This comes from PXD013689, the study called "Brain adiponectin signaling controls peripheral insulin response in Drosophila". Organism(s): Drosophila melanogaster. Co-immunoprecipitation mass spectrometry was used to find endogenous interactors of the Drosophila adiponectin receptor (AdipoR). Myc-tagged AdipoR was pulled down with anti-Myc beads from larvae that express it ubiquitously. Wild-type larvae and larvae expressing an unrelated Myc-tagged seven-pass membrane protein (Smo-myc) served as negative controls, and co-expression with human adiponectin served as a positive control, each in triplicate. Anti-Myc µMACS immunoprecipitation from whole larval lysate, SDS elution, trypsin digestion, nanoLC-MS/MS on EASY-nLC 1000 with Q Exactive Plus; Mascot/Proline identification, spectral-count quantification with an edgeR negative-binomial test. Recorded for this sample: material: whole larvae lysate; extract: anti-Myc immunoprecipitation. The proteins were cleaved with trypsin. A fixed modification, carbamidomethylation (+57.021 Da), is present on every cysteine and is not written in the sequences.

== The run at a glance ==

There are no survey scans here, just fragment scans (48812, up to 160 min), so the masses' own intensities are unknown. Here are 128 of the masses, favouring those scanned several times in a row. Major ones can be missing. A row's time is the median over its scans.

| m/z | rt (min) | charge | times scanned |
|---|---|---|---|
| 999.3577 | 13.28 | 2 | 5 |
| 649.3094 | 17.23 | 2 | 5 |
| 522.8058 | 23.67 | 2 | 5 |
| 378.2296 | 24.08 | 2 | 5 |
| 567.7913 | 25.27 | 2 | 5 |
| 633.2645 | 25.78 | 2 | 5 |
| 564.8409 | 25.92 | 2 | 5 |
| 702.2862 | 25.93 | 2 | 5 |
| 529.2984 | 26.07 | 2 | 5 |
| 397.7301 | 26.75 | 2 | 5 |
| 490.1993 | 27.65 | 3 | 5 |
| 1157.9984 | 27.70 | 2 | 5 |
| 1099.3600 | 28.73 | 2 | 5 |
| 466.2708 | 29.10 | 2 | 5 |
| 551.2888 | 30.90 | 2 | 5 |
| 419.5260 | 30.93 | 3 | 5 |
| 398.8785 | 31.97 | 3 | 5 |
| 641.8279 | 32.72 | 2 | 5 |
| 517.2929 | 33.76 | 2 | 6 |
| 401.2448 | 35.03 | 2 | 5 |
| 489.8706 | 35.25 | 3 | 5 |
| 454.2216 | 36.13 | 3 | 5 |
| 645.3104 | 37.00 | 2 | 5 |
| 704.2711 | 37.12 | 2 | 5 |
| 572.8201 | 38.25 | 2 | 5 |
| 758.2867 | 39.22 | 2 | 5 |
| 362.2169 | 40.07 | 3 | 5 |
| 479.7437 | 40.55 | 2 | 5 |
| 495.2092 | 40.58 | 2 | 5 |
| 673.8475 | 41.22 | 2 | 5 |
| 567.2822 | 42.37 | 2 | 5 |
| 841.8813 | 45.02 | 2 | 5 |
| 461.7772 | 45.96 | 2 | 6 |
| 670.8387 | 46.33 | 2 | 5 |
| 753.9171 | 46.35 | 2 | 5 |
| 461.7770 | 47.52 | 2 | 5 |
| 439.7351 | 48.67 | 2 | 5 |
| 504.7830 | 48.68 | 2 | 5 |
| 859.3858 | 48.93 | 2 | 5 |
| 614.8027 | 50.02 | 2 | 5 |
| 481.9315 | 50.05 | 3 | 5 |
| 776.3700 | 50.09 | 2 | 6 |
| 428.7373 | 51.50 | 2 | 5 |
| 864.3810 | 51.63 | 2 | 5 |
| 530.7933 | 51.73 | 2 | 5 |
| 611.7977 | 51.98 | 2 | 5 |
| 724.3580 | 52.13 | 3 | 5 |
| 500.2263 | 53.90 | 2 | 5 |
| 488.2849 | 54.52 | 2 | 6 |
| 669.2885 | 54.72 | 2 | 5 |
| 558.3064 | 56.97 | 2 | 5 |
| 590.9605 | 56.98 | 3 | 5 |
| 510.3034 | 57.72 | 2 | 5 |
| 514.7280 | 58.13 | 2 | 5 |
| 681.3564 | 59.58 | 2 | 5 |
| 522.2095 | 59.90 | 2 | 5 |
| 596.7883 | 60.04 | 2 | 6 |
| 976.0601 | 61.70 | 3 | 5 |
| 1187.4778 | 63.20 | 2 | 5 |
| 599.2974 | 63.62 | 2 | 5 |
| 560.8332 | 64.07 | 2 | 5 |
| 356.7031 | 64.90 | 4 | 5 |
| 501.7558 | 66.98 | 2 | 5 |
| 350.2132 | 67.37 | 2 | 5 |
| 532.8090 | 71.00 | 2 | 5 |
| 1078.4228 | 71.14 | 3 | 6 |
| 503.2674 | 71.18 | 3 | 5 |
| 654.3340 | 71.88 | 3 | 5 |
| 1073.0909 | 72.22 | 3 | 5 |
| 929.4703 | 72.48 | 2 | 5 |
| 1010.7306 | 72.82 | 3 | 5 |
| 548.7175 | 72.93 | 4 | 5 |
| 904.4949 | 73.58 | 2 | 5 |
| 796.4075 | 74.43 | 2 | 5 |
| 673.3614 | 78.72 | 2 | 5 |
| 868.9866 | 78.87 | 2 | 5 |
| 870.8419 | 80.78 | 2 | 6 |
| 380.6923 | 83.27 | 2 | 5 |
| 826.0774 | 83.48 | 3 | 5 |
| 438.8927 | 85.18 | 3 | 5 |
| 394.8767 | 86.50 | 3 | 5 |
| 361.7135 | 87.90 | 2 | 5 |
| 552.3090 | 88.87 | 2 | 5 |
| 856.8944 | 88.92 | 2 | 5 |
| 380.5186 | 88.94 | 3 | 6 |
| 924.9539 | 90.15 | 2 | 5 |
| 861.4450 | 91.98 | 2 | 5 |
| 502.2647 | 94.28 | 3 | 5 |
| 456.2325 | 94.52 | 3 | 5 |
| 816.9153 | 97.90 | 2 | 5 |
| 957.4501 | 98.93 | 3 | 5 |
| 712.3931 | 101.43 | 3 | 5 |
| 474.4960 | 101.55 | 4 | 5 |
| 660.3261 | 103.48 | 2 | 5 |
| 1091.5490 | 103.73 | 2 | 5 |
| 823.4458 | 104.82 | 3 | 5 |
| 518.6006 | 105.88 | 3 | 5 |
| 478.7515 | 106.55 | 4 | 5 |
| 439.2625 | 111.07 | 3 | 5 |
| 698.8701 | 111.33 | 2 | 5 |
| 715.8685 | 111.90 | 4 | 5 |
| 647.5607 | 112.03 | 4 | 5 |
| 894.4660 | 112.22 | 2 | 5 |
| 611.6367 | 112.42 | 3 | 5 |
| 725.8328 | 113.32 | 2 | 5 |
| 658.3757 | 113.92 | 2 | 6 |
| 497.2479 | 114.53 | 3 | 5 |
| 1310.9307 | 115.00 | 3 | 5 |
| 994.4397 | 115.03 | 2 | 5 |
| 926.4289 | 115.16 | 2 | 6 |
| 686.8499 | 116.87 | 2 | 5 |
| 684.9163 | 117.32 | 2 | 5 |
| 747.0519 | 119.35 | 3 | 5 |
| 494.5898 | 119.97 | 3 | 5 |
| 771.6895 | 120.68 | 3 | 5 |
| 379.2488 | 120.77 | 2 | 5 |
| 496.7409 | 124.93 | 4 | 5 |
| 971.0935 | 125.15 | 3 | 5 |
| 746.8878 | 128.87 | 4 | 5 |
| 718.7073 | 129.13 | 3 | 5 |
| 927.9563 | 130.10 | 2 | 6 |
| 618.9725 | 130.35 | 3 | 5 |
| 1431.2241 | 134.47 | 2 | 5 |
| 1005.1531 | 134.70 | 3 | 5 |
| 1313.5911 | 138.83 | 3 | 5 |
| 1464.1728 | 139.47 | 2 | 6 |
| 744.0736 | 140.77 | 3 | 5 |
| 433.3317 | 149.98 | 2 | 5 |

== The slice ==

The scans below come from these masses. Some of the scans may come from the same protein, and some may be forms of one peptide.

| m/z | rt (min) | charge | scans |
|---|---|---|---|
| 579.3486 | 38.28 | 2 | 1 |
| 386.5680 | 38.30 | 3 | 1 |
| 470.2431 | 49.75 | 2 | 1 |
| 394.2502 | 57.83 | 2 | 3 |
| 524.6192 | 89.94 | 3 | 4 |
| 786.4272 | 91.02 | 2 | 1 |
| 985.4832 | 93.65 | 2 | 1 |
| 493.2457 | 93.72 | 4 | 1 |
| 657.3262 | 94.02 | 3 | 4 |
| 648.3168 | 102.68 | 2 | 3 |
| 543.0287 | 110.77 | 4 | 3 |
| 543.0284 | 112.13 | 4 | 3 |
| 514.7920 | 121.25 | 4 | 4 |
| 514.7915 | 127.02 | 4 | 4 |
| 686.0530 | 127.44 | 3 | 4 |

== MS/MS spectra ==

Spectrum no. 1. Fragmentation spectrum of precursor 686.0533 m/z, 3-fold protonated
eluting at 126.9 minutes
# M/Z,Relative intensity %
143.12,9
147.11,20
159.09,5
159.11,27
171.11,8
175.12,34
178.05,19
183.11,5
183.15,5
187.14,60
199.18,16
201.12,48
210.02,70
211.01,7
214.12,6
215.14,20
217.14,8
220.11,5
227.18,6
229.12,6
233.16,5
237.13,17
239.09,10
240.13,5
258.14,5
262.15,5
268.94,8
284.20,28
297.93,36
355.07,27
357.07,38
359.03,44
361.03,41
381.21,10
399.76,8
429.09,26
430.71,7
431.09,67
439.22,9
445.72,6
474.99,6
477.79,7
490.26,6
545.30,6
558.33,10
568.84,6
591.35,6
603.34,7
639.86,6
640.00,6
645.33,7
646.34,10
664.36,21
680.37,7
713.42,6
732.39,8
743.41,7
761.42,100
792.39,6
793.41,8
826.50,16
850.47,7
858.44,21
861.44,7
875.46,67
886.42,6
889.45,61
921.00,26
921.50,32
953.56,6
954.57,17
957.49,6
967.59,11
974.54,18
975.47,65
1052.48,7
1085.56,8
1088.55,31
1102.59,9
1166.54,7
Sequences that fit:
* DLKKDLLQQVNPPKYEK (very high)
Source protein: Isoform BABDB of Myosin heavy chain, muscle (Mhc, P05661-3) (or a close relative)
Interpreted peaks:
* 147.11 = y1 +K
* 439.22 = y3 +YE
* 664.36 = y5 +PK
* 761.42 = y6 +P
* 381.21 = y6(2+)
* 875.46 = y7 +N
* 974.54 = y8 +V
* 1102.59 = y9 +Q
* 850.47 = y14(2+)
* 229.12 = b2 +DL
* 713.42 = b6
* 826.50 = b7 +L
* 954.57 = b8 +Q
* 477.79 = b8(2+)
* 591.35 = b10(2+) +QV
* 258.14 = y2-H2O
* 743.41 = y6-H2O
* 858.44 = y7-NH3
* 957.49 = y8-NH3
* 1085.56 = y9-NH3
* 639.86 = b11-NH3(2+)
* 201.12 = a2
* 680.37 = precursor-NH3(3+)
Apparently also in the isolation window: GLLINEELLDSR (2+, m/z 686.38): b2 171.11, y1 175.12, y2 262.15, b3 284.20, y4 490.26, y5 603.34, y6 732.39, y7 861.44, y8 975.47, y9 1088.55

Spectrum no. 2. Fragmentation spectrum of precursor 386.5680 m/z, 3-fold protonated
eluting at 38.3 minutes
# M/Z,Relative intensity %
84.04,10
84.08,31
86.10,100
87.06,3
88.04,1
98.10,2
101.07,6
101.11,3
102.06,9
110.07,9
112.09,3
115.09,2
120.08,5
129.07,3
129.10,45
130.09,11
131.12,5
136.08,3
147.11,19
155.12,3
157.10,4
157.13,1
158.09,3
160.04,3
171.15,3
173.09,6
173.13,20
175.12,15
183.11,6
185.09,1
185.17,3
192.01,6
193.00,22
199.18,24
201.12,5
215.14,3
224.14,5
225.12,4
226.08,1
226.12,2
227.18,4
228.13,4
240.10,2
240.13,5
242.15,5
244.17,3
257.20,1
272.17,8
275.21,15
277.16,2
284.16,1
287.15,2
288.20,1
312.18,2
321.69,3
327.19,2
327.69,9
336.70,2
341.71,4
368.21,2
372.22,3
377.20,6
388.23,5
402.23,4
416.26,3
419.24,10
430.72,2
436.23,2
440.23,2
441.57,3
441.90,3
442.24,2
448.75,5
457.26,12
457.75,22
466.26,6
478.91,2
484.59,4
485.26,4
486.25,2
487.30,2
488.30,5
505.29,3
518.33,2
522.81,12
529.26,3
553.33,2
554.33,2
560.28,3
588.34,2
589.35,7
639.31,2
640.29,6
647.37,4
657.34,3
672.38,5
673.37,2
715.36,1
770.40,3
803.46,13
Sequences that fit:
* LLQGVEKDKK (very high)
Source protein: Isoform BABDB of Myosin heavy chain, muscle (Mhc, P05661-3) (or a close relative)
Interpreted peaks:
* 147.11 = y1 +K
* 275.21 = y2 +K
* 518.33 = y4 +KD
* 647.37 = y5 +E
* 803.46 = y7 +GV
* 402.23 = y7(2+)
* 466.26 = y8(2+) +Q
* 522.81 = y9(2+) +L
* 227.18 = b2 +LL
* 442.24 = b8(2+)
* 129.10 = y1-H2O
* 130.09 = y1-NH3
* 257.20 = y2-H2O
* 372.22 = y3-H2O
* 457.26 = y8-H2O(2+)
* 457.75 = y8-NH3(2+)
* 199.18 = a2
* 84.04 = immonium E-H2O
* 84.08 = immonium K-NH3
* 86.10 = immonium L/I
* 88.04 = immonium D
* 101.07 = immonium Q
* 101.11 = immonium K
* 102.06 = immonium E

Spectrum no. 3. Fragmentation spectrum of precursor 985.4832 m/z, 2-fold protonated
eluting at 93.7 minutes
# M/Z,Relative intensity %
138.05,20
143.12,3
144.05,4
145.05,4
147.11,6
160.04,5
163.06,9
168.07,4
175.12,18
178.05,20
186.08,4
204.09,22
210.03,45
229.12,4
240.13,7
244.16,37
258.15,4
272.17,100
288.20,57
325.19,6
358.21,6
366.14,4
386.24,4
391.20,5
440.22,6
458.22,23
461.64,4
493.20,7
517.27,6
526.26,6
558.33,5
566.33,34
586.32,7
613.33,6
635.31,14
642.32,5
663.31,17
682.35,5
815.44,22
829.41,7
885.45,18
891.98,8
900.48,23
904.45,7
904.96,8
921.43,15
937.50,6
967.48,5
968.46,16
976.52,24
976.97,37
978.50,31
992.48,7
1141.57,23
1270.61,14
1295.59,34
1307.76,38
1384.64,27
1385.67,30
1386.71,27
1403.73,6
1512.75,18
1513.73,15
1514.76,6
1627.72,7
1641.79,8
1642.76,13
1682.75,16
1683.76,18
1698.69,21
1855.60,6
Sequences that fit:
* AEKEKNEYYGQLNDLR (very high)
Source protein: Isoform BABDB of Myosin heavy chain, muscle (Mhc, P05661-3) (or a close relative)
Interpreted peaks:
* 175.12 = y1 +R
* 288.20 = y2 +L
* 517.27 = y4 +ND
* 815.44 = y7 +GQL
* 978.50 = y8 +Y
* 1141.57 = y9 +Y
* 1270.61 = y10 +E
* 1384.64 = y11 +N
* 1512.75 = y12 +K
* 1641.79 = y13 +E
* 885.45 = y14(2+) +K
* 458.22 = b4
* 586.32 = b5 +K
* 829.41 = b7 +NE
* 992.48 = b8 +Y
* 1682.75 = b14
* 613.33 = y5-NH3
* 440.22 = b4-H2O
* 682.35 = b6-H2O
* 976.97 = precursor-NH3(2+)
* 386.24 = KEK internal
* 1683.76 = b14 iso1

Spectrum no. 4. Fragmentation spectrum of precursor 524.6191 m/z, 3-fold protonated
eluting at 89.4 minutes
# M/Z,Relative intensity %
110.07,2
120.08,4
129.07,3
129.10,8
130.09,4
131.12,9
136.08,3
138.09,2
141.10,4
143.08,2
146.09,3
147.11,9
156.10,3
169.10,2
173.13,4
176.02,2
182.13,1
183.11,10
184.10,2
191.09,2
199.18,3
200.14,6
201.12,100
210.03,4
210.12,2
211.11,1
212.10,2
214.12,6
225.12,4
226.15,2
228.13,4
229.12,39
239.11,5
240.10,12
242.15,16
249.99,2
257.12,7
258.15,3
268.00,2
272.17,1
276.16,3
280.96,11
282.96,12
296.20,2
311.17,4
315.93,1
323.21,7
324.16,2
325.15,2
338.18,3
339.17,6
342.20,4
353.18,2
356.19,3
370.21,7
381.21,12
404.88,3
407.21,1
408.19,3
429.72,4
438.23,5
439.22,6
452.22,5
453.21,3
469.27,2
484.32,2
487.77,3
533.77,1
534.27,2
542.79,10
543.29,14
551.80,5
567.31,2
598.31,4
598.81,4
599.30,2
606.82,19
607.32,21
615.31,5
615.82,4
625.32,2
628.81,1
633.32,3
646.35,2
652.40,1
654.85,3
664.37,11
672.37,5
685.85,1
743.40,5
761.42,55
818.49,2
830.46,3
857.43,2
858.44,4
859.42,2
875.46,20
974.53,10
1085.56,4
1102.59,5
Relative to scan 1, the neutral mass is about 484.30 Da lighter. Shared peaks include that scan's y1, y3, y5, y6, y6(2+), y7, y8 and y9. Shifted by that mass: scan 1's b7 to 342.20 (b3 here).
Sequences that fit:
* DLLQQVNPPKYEK (very high)
Source protein: Isoform BABDB of Myosin heavy chain, muscle (Mhc, P05661-3) (or a close relative)
Interpreted peaks:
* 147.11 = y1 +K
* 276.16 = y2 +E
* 439.22 = y3 +Y
* 567.31 = y4 +K
* 664.37 = y5 +P
* 761.42 = y6 +P
* 381.21 = y6(2+)
* 875.46 = y7 +N
* 438.23 = y7(2+)
* 974.53 = y8 +V
* 487.77 = y8(2+)
* 1102.59 = y9 +Q
* 551.80 = y9(2+)
* 615.82 = y10(2+) +Q
* 672.37 = y11(2+) +L
* 229.12 = b2 +DL
* 342.20 = b3 +L
* 598.31 = b5 +QQ
* 129.10 = y1-H2O
* 130.09 = y1-NH3
* 258.15 = y2-H2O
* 646.35 = y5-H2O
* 743.40 = y6-H2O
* 858.44 = y7-NH3
* 429.72 = y7-NH3(2+)
* 1085.56 = y9-NH3
* 542.79 = y9-H2O(2+)
* 543.29 = y9-NH3(2+)
* 606.82 = y10-H2O(2+)
* 607.32 = y10-NH3(2+)
* 211.11 = b2-H2O
* 201.12 = a2
* 200.14 = QV-CO internal
* 212.10 = NP internal
* 214.12 = VN internal
* 226.15 = PK internal
* 228.13 = QV internal
* 242.15 = LQ internal
* 257.12 = QQ internal
* 311.17 = VNP internal
* 323.21 = PPK internal
* 356.19 = QQV internal
* 370.21 = LQQ internal
* 615.31 = PPKYE internal
* 136.08 = immonium Y

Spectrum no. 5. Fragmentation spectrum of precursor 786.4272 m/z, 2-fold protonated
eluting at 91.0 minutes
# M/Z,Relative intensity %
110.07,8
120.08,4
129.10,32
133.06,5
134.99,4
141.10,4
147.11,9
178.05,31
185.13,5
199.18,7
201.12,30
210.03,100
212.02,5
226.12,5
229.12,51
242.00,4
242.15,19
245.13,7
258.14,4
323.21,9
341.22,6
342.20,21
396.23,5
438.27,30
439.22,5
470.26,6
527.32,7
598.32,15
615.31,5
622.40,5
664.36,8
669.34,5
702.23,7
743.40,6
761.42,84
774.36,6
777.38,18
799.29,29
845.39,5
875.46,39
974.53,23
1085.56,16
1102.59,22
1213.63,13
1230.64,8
The same neutral mass as scan 4, at another charge, but 2 min later. The peaks in common include that scan's b5, y1, y3, y5, y6, y7, y8 and y9.
Sequences that fit:
* DLLQQVNPPKYEK (very high)
Source protein: Isoform BABDB of Myosin heavy chain, muscle (Mhc, P05661-3) (or a close relative)
Interpreted peaks:
* 147.11 = y1 +K
* 439.22 = y3 +YE
* 664.36 = y5 +PK
* 761.42 = y6 +P
* 875.46 = y7 +N
* 974.53 = y8 +V
* 1102.59 = y9 +Q
* 1230.64 = y10 +Q
* 229.12 = b2 +DL
* 342.20 = b3 +L
* 470.26 = b4 +Q
* 598.32 = b5 +Q
* 129.10 = y1-H2O
* 258.14 = y2-H2O
* 743.40 = y6-H2O
* 1085.56 = y9-NH3
* 1213.63 = y10-NH3
* 201.12 = a2
* 242.15 = LQ internal
* 323.21 = PPK internal
* 615.31 = PPKYE internal

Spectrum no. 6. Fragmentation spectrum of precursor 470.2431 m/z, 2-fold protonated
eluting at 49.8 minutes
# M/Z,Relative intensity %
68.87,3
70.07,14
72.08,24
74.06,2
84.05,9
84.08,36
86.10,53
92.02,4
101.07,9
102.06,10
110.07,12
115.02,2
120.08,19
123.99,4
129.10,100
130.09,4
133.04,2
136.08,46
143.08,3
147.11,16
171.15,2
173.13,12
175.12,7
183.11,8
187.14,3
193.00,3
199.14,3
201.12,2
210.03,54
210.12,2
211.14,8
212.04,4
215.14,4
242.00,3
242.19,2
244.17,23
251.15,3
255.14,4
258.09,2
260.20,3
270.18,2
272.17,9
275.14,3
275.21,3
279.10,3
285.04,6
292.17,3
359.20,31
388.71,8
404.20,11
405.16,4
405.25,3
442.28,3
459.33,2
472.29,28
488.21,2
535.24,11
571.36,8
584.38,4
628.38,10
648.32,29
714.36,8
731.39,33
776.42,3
Sequences that fit:
* YKIMCPK (very high)
Source protein: Isoform BABDB of Myosin heavy chain, muscle (Mhc, P05661-3) (or a close relative)
Interpreted peaks:
* 147.11 = y1 +K
* 244.17 = y2 +P
* 404.20 = y3 +C
* 535.24 = y4 +M
* 648.32 = y5 +I
* 776.42 = y6 +K
* 388.71 = y6(2+)
* 292.17 = b2 +YK
* 405.25 = b3 +I
* 129.10 = y1-H2O
* 130.09 = y1-NH3
* 275.14 = b2-NH3
* 405.16 = IMC internal
* 70.07 = immonium P
* 84.08 = immonium K-NH3
* 86.10 = immonium L/I
* 133.04 = immonium C(cam)
* 136.08 = immonium Y

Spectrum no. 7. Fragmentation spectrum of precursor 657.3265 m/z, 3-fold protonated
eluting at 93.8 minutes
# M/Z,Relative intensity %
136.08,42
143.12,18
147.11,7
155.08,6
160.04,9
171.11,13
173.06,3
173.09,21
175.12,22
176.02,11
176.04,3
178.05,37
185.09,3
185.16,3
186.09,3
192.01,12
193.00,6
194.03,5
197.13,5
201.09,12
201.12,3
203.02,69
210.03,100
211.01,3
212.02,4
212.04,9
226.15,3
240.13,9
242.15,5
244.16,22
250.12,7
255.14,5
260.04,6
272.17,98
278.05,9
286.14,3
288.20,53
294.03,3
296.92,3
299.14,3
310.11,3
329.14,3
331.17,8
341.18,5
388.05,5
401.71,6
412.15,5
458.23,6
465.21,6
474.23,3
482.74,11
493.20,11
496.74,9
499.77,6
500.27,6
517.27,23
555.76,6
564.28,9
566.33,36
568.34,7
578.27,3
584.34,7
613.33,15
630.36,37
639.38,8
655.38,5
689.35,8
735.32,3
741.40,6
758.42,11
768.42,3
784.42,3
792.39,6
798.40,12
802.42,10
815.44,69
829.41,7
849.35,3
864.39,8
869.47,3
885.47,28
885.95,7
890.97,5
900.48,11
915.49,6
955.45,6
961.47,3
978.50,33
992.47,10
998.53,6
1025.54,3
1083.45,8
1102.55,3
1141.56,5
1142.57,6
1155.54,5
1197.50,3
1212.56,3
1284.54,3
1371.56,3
The same neutral mass as scan 3, at another charge and at about the same time. The peaks in common include scan 3's b7, b8, y1, y2, y4, y7, y8 and y9.
Sequences that fit:
* AEKEKNEYYGQLNDLR (very high)
Source protein: Isoform BABDB of Myosin heavy chain, muscle (Mhc, P05661-3) (or a close relative)
Interpreted peaks:
* 175.12 = y1 +R
* 288.20 = y2 +L
* 517.27 = y4 +ND
* 630.36 = y5 +L
* 758.42 = y6 +Q
* 815.44 = y7 +G
* 978.50 = y8 +Y
* 1141.56 = y9 +Y
* 201.09 = b2 +AE
* 458.23 = b4 +KE
* 829.41 = b7 +KNE
* 992.47 = b8 +Y
* 496.74 = b8(2+)
* 1155.54 = b9 +Y
* 578.27 = b9(2+)
* 1212.56 = b10 +G
* 613.33 = y5-NH3
* 961.47 = y8-NH3
* 173.09 = a2
* 136.08 = immonium Y

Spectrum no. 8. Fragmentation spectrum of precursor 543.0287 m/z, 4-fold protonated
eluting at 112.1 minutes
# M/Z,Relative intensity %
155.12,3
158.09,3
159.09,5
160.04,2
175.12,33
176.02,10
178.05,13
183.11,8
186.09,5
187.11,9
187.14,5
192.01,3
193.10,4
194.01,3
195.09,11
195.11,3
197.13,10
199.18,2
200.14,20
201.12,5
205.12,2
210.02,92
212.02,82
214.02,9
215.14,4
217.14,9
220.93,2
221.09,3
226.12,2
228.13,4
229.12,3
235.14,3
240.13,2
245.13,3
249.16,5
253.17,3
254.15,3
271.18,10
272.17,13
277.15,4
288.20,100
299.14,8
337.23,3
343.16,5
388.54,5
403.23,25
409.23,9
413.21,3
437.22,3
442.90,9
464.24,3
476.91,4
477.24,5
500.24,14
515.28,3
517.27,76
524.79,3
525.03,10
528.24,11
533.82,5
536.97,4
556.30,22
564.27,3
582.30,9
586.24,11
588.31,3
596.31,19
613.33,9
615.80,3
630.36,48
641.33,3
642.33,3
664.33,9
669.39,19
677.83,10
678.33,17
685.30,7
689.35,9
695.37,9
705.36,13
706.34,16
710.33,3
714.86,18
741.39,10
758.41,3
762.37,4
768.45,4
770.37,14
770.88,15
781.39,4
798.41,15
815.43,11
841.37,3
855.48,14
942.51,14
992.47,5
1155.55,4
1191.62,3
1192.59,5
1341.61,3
Against scan 7, this peptide measures about 199.13 Da heavier. Recurring here: that scan's y1, y2, y4, y5, y6 and y7. Moved by the same mass, divided by the ion's charge: that scan's b8(2+) to 596.31 (b10(2+) here), b9(2+) to 677.83 (b11(2+) here).
Sequences that fit:
* AKAEKEKNEYYGQLNDLR (very high)
Source protein: Isoform BABDB of Myosin heavy chain, muscle (Mhc, P05661-3) (or a close relative)
Interpreted peaks:
* 175.12 = y1 +R
* 288.20 = y2 +L
* 403.23 = y3 +D
* 517.27 = y4 +N
* 630.36 = y5 +L
* 758.41 = y6 +Q
* 815.43 = y7 +G
* 200.14 = b2 +AK
* 271.18 = b3 +A
* 596.31 = b10(2+)
* 677.83 = b11(2+) +Y
* 706.34 = b12(2+) +G
* 770.37 = b13(2+) +Q
* 158.09 = y1-NH3
* 500.24 = y4-NH3
* 613.33 = y5-NH3
* 741.39 = y6-NH3
* 798.41 = y7-NH3
* 183.11 = b2-NH3
* 253.17 = b3-H2O
* 254.15 = b3-NH3
* 186.09 = GQ internal
* 193.10 = YG-CO internal
* 201.12 = DL-CO internal
* 221.09 = YG internal
* 228.13 = LN internal
* 229.12 = DL internal
* 343.16 = LND internal
* 413.21 = GQLN internal
* 770.88 = b13(2+) iso1

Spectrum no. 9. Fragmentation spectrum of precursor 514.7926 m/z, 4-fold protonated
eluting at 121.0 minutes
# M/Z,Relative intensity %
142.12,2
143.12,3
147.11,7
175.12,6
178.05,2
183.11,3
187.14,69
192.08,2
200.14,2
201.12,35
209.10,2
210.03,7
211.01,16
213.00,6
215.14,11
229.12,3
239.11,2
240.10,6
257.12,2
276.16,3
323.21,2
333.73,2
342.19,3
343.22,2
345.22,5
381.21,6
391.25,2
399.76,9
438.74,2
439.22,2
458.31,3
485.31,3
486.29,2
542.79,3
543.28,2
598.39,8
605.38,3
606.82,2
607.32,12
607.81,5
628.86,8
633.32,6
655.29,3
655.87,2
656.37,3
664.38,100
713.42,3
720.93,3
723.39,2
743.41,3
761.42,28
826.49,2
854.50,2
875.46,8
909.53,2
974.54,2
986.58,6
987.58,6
Same neutral mass as scan 1, at another charge, but 6 min earlier. Recurring here: scan 1's b2, b6, y1, y3, y6, y6(2+) and y7.
Sequences that fit:
* DLKKDLLQQVNPPKYEK (very high)
Source protein: Isoform BABDB of Myosin heavy chain, muscle (Mhc, P05661-3) (or a close relative)
Interpreted peaks:
* 147.11 = y1 +K
* 276.16 = y2 +E
* 439.22 = y3 +Y
* 761.42 = y6 +PPK
* 381.21 = y6(2+)
* 875.46 = y7 +N
* 229.12 = b2 +DL
* 485.31 = b4 +KK
* 713.42 = b6 +DL
* 743.41 = y6-H2O
* 542.79 = y9-H2O(2+)
* 543.28 = y9-NH3(2+)
* 606.82 = y10-H2O(2+)
* 607.32 = y10-NH3(2+)
* 201.12 = a2
* 323.21 = PPK internal

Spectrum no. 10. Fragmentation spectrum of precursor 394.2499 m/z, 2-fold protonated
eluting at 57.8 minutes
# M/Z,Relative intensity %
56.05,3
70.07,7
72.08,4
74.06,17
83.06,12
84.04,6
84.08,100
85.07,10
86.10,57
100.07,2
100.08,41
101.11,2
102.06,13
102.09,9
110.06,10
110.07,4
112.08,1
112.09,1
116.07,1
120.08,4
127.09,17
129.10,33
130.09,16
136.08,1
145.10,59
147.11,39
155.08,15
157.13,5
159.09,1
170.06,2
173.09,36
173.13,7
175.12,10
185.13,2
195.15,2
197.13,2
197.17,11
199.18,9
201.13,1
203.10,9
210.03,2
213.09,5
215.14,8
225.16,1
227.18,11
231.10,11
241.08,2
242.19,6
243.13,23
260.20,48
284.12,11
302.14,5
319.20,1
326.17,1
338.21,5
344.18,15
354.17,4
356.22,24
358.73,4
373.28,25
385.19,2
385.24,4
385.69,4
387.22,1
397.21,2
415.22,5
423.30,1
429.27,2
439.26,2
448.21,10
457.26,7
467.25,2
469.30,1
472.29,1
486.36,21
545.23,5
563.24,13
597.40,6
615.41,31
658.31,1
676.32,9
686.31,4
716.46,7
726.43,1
Sequences that fit:
* ATELILK (low)
* ATEIIIK (low)
The sequence fits with Ile and with Leu.
Source protein: Isoform BABDB of Myosin heavy chain, muscle (Mhc, P05661-3) (or a close relative)
Interpreted peaks for the leading candidate:
* 147.11 = y1 +K
* 260.20 = y2 +L
* 373.28 = y3 +I
* 486.36 = y4 +L
* 615.41 = y5 +E
* 716.46 = y6 +T
* 358.73 = y6(2+)
* 173.09 = b2 +AT
* 302.14 = b3 +E
* 415.22 = b4 +L
* 129.10 = y1-H2O
* 130.09 = y1-NH3
* 242.19 = y2-H2O
* 597.40 = y5-H2O
* 155.08 = b2-H2O
* 284.12 = b3-H2O
* 397.21 = b4-H2O
* 145.10 = a2
* 387.22 = a4
* 385.24 = precursor-H2O(2+)
* 199.18 = LI-CO internal
* 203.10 = TE-CO internal
* 213.09 = TE-H2O internal
* 215.14 = EL-CO internal
* 227.18 = LI internal
* 231.10 = TE internal
* 243.13 = EL internal
* 326.17 = TEL-H2O internal
* 338.21 = ELI-H2O internal
* 344.18 = TEL internal
* 356.22 = ELI internal
* 457.26 = TELI internal
* 469.30 = ELIL internal
* 74.06 = immonium T
* 84.04 = immonium E-H2O
* 84.08 = immonium K-NH3
* 86.10 = immonium L/I
* 101.11 = immonium K
* 102.06 = immonium E

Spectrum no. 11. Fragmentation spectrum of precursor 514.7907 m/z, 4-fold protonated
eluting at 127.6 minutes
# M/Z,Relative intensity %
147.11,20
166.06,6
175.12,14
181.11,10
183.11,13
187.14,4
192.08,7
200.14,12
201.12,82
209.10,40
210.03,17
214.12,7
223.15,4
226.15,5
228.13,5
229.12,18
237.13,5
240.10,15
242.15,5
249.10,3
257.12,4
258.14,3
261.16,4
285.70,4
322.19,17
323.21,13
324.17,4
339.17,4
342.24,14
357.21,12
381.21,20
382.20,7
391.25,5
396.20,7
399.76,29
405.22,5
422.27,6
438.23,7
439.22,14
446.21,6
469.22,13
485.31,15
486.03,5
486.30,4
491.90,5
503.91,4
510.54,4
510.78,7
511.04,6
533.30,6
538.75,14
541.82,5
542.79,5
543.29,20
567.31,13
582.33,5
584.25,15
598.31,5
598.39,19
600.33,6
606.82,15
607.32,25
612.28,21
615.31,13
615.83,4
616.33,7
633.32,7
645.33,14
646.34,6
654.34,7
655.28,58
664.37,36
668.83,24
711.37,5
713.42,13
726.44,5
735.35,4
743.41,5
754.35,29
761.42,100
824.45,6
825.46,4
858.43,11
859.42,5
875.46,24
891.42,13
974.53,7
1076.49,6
The same neutral mass as scan 1, in a different charge state. Shared peaks include scan 1's b6, y1, y3, y5, y6, y6(2+), y7 and y8.
Sequences that fit:
* DLKKDLLQQVNPPKYEK (very high)
Source protein: Isoform BABDB of Myosin heavy chain, muscle (Mhc, P05661-3) (or a close relative)
Interpreted peaks:
* 147.11 = y1 +K
* 439.22 = y3 +YE
* 567.31 = y4 +K
* 664.37 = y5 +P
* 761.42 = y6 +P
* 381.21 = y6(2+)
* 875.46 = y7 +N
* 438.23 = y7(2+)
* 974.53 = y8 +V
* 615.83 = y10(2+) +QQ
* 486.03 = y16(4+)
* 229.12 = b2 +DL
* 357.21 = b3 +K
* 485.31 = b4 +K
* 600.33 = b5 +D
* 713.42 = b6 +L
* 541.82 = b9(2+) +LQQ
* 258.14 = y2-H2O
* 743.41 = y6-H2O
* 858.43 = y7-NH3
* 542.79 = y9-H2O(2+)
* 543.29 = y9-NH3(2+)
* 606.82 = y10-H2O(2+)
* 607.32 = y10-NH3(2+)
* 582.33 = b5-H2O
* 533.30 = b9-NH3(2+)
* 201.12 = a2
* 510.54 = precursor-NH3(4+)
* 200.14 = QV-CO internal
* 214.12 = VN internal
* 226.15 = PK internal
* 228.13 = QV internal
* 242.15 = LQ internal
* 257.12 = QQ internal
* 323.21 = PPK internal
* 615.31 = PPKYE internal
* 510.78 = precursor-NH3(4+) iso1
* 511.04 = precursor-NH3(4+) iso2

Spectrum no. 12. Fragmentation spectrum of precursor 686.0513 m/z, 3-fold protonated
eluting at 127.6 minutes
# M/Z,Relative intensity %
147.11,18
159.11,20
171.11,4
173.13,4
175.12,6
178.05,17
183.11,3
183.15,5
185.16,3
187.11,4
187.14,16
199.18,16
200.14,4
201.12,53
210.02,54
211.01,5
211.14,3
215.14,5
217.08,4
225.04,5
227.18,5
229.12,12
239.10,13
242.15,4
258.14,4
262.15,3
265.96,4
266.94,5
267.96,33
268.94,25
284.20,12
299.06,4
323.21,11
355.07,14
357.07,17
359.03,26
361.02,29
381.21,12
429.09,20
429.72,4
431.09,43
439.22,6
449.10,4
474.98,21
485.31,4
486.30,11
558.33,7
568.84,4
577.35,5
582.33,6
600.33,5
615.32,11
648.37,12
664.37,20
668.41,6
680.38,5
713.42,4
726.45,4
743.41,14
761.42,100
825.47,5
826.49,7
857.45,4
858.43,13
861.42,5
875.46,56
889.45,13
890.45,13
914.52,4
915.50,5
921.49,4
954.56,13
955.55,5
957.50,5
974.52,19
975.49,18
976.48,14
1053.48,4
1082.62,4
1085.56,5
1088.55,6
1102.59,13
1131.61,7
Same neutral mass as scan 11, in a different charge state and at about the same time. Shared peaks include that scan's b6, y1, y3, y5, y6, y6(2+), y7 and y8.
Sequences that fit:
* DLKKDLLQQVNPPKYEK (very high)
Source protein: Isoform BABDB of Myosin heavy chain, muscle (Mhc, P05661-3) (or a close relative)
Interpreted peaks:
* 147.11 = y1 +K
* 439.22 = y3 +YE
* 664.37 = y5 +PK
* 761.42 = y6 +P
* 381.21 = y6(2+)
* 875.46 = y7 +N
* 974.52 = y8 +V
* 1102.59 = y9 +Q
* 914.52 = y15(2+)
* 229.12 = b2 +DL
* 485.31 = b4 +KK
* 600.33 = b5 +D
* 713.42 = b6 +L
* 826.49 = b7 +L
* 954.56 = b8 +Q
* 1082.62 = b9 +Q
* 648.37 = b11(2+) +VN
* 258.14 = y2-H2O
* 743.41 = y6-H2O
* 857.45 = y7-H2O
* 858.43 = y7-NH3
* 429.72 = y7-NH3(2+)
* 957.50 = y8-NH3
* 1085.56 = y9-NH3
* 201.12 = a2
* 680.38 = precursor-NH3(3+)
* 199.18 = LL-CO internal
* 227.18 = LL internal
* 242.15 = LQ internal
* 323.21 = PPK internal
* 615.32 = PPKYE internal

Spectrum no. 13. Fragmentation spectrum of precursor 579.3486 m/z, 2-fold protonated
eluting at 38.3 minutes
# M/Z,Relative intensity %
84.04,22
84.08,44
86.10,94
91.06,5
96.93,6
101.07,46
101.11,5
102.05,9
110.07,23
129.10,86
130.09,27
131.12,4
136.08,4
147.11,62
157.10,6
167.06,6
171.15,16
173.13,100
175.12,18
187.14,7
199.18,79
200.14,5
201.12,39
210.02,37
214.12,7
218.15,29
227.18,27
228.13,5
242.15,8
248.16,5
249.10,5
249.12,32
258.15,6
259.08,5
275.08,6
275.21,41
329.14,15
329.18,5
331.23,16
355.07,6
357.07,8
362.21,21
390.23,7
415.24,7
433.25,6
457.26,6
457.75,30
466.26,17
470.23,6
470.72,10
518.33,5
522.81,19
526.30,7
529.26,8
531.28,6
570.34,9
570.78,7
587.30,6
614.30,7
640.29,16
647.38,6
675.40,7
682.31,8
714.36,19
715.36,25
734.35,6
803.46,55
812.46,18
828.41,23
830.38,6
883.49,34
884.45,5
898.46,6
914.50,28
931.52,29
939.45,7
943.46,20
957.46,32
Same neutral mass as scan 2, in a different charge state and at about the same time. Recurring here: that scan's b2, y1, y2, y4, y5, y7, y8(2+) and y9(2+).
Sequences that fit:
* LLQGVEKDKK (very high)
Source protein: Isoform BABDB of Myosin heavy chain, muscle (Mhc, P05661-3) (or a close relative)
Interpreted peaks:
* 147.11 = y1 +K
* 275.21 = y2 +K
* 390.23 = y3 +D
* 518.33 = y4 +K
* 647.38 = y5 +E
* 803.46 = y7 +GV
* 931.52 = y8 +Q
* 466.26 = y8(2+)
* 522.81 = y9(2+) +L
* 227.18 = b2 +LL
* 883.49 = b8
* 129.10 = y1-H2O
* 130.09 = y1-NH3
* 457.26 = y8-H2O(2+)
* 457.75 = y8-NH3(2+)
* 433.25 = b8-H2O(2+)
* 199.18 = a2
* 570.34 = precursor-H2O(2+)
* 84.04 = immonium E-H2O
* 84.08 = immonium K-NH3
* 86.10 = immonium L/I
* 101.07 = immonium Q
* 101.11 = immonium K
* 102.05 = immonium E

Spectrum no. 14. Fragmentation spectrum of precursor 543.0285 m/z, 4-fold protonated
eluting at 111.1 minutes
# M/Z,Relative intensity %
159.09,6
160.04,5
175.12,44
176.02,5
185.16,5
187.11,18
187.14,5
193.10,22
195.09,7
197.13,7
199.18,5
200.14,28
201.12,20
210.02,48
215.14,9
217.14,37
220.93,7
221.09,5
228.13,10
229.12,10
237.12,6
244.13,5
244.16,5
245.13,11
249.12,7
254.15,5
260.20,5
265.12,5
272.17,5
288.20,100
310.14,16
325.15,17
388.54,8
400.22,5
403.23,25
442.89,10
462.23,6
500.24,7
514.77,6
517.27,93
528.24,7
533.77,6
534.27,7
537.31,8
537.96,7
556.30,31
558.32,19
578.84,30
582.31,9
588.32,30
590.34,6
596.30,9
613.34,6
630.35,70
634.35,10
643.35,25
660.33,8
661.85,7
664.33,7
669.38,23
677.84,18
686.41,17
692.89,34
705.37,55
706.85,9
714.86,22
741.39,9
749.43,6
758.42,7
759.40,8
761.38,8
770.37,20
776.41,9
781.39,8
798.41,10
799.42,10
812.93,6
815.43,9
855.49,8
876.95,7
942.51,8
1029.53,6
The same precursor as scan 8. Recurring here: that scan's b13(2+), y1, y2, y3, y4, y5, y6 and y7.
Sequences that fit:
* AKAEKEKNEYYGQLNDLR (very high)
Source protein: Isoform BABDB of Myosin heavy chain, muscle (Mhc, P05661-3) (or a close relative)
Interpreted peaks:
* 175.12 = y1 +R
* 288.20 = y2 +L
* 403.23 = y3 +D
* 517.27 = y4 +N
* 630.35 = y5 +L
* 758.42 = y6 +Q
* 815.43 = y7 +G
* 200.14 = b2 +AK
* 400.22 = b4 +AE
* 514.77 = b9(2+)
* 596.30 = b10(2+) +Y
* 677.84 = b11(2+) +Y
* 770.37 = b13(2+) +GQ
* 500.24 = y4-NH3
* 613.34 = y5-NH3
* 741.39 = y6-NH3
* 798.41 = y7-NH3
* 254.15 = b3-NH3
* 462.23 = YGQL internal

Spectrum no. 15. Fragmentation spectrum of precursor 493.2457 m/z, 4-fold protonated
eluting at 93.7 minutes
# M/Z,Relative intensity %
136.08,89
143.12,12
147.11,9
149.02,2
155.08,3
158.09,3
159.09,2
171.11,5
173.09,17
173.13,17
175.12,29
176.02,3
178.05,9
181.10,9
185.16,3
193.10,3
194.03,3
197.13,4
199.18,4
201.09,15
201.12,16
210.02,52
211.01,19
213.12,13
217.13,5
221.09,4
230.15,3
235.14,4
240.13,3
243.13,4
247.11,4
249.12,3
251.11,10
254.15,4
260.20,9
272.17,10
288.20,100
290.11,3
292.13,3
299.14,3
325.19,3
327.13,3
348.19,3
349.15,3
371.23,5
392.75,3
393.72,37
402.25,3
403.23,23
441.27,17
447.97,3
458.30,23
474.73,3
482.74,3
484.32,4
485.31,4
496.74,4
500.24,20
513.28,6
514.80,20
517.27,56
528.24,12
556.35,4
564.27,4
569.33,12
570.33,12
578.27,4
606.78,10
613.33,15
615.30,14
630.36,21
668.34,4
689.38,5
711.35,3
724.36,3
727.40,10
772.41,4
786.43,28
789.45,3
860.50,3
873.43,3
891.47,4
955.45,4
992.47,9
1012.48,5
The same neutral mass as scan 3, in a different charge state and at about the same time. The peaks in common include scan 3's b8, y1, y2 and y4.
Sequences that fit:
* AEKEKNEYYGQLNDLR (very high)
Source protein: Isoform BABDB of Myosin heavy chain, muscle (Mhc, P05661-3) (or a close relative)
Interpreted peaks:
* 175.12 = y1 +R
* 288.20 = y2 +L
* 403.23 = y3 +D
* 517.27 = y4 +N
* 630.36 = y5 +L
* 201.09 = b2 +AE
* 992.47 = b8
* 496.74 = b8(2+)
* 578.27 = b9(2+) +Y
* 606.78 = b10(2+) +G
* 158.09 = y1-NH3
* 500.24 = y4-NH3
* 613.33 = y5-NH3
* 173.09 = a2
* 193.10 = YG-CO internal
* 221.09 = YG internal
* 299.14 = YY-CO internal
* 327.13 = YY internal
* 349.15 = YGQ internal
* 136.08 = immonium Y

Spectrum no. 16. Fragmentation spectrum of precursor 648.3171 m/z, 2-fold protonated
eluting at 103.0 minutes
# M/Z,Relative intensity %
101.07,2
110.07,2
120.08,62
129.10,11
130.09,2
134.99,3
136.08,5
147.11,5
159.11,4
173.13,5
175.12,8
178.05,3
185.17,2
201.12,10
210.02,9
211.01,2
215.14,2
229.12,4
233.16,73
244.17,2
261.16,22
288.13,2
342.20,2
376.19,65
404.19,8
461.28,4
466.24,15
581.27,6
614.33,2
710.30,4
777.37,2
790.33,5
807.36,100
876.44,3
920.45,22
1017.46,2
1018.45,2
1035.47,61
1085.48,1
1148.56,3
Sequences that fit:
* FIDLPEDQYR (very high)
Source protein: Isoform BABDB of Myosin heavy chain, muscle (Mhc, P05661-3) (or a close relative)
Interpreted peaks:
* 175.12 = y1 +R
* 466.24 = y3 +QY
* 581.27 = y4 +D
* 710.30 = y5 +E
* 807.36 = y6 +P
* 404.19 = y6(2+)
* 920.45 = y7 +L
* 1035.47 = y8 +D
* 1148.56 = y9 +I
* 261.16 = b2 +FI
* 376.19 = b3 +D
* 790.33 = y6-NH3
* 1017.46 = y8-H2O
* 1018.45 = y8-NH3
* 233.16 = a2
* 201.12 = ID-CO internal
* 229.12 = ID internal
* 342.20 = IDL internal
* 101.07 = immonium Q
* 120.08 = immonium F
* 136.08 = immonium Y

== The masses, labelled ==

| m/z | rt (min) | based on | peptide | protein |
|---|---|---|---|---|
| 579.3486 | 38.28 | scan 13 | LLQGVEKDKK | Mhc (or a close relative) |
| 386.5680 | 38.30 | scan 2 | LLQGVEKDKK | Mhc (or a close relative) |
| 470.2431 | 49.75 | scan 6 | YKIMCPK | Mhc (or a close relative) |
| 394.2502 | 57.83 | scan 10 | ATELILK (I or L uncertain) | Mhc (or a close relative) |
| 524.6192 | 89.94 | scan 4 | DLLQQVNPPKYEK | Mhc (or a close relative) |
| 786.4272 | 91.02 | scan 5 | DLLQQVNPPKYEK | Mhc (or a close relative) |
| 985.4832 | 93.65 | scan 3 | AEKEKNEYYGQLNDLR | Mhc (or a close relative) |
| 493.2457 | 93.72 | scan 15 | AEKEKNEYYGQLNDLR | Mhc (or a close relative) |
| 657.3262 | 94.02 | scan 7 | AEKEKNEYYGQLNDLR | Mhc (or a close relative) |
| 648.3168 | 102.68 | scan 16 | FIDLPEDQYR | Mhc (or a close relative) |
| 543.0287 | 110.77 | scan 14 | AKAEKEKNEYYGQLNDLR | Mhc (or a close relative) |
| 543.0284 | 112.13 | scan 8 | AKAEKEKNEYYGQLNDLR | Mhc (or a close relative) |
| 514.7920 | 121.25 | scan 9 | DLKKDLLQQVNPPKYEK | Mhc (or a close relative) |
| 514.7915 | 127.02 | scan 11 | DLKKDLLQQVNPPKYEK | Mhc (or a close relative) |
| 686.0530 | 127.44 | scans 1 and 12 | DLKKDLLQQVNPPKYEK | Mhc (or a close relative) |

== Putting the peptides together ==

- Scans 1, 2, 3, 4, 5, 6, 7, 8, 9, 10, 11, 12, 13, 14, 15 and 16: 8 peptides of Isoform BABDB of Myosin heavy chain, muscle (Mhc, P05661-3). These scans cover residues 71-87, 723-756 and 1214-1231 of its 1962 residues. Each could also come from a close relative.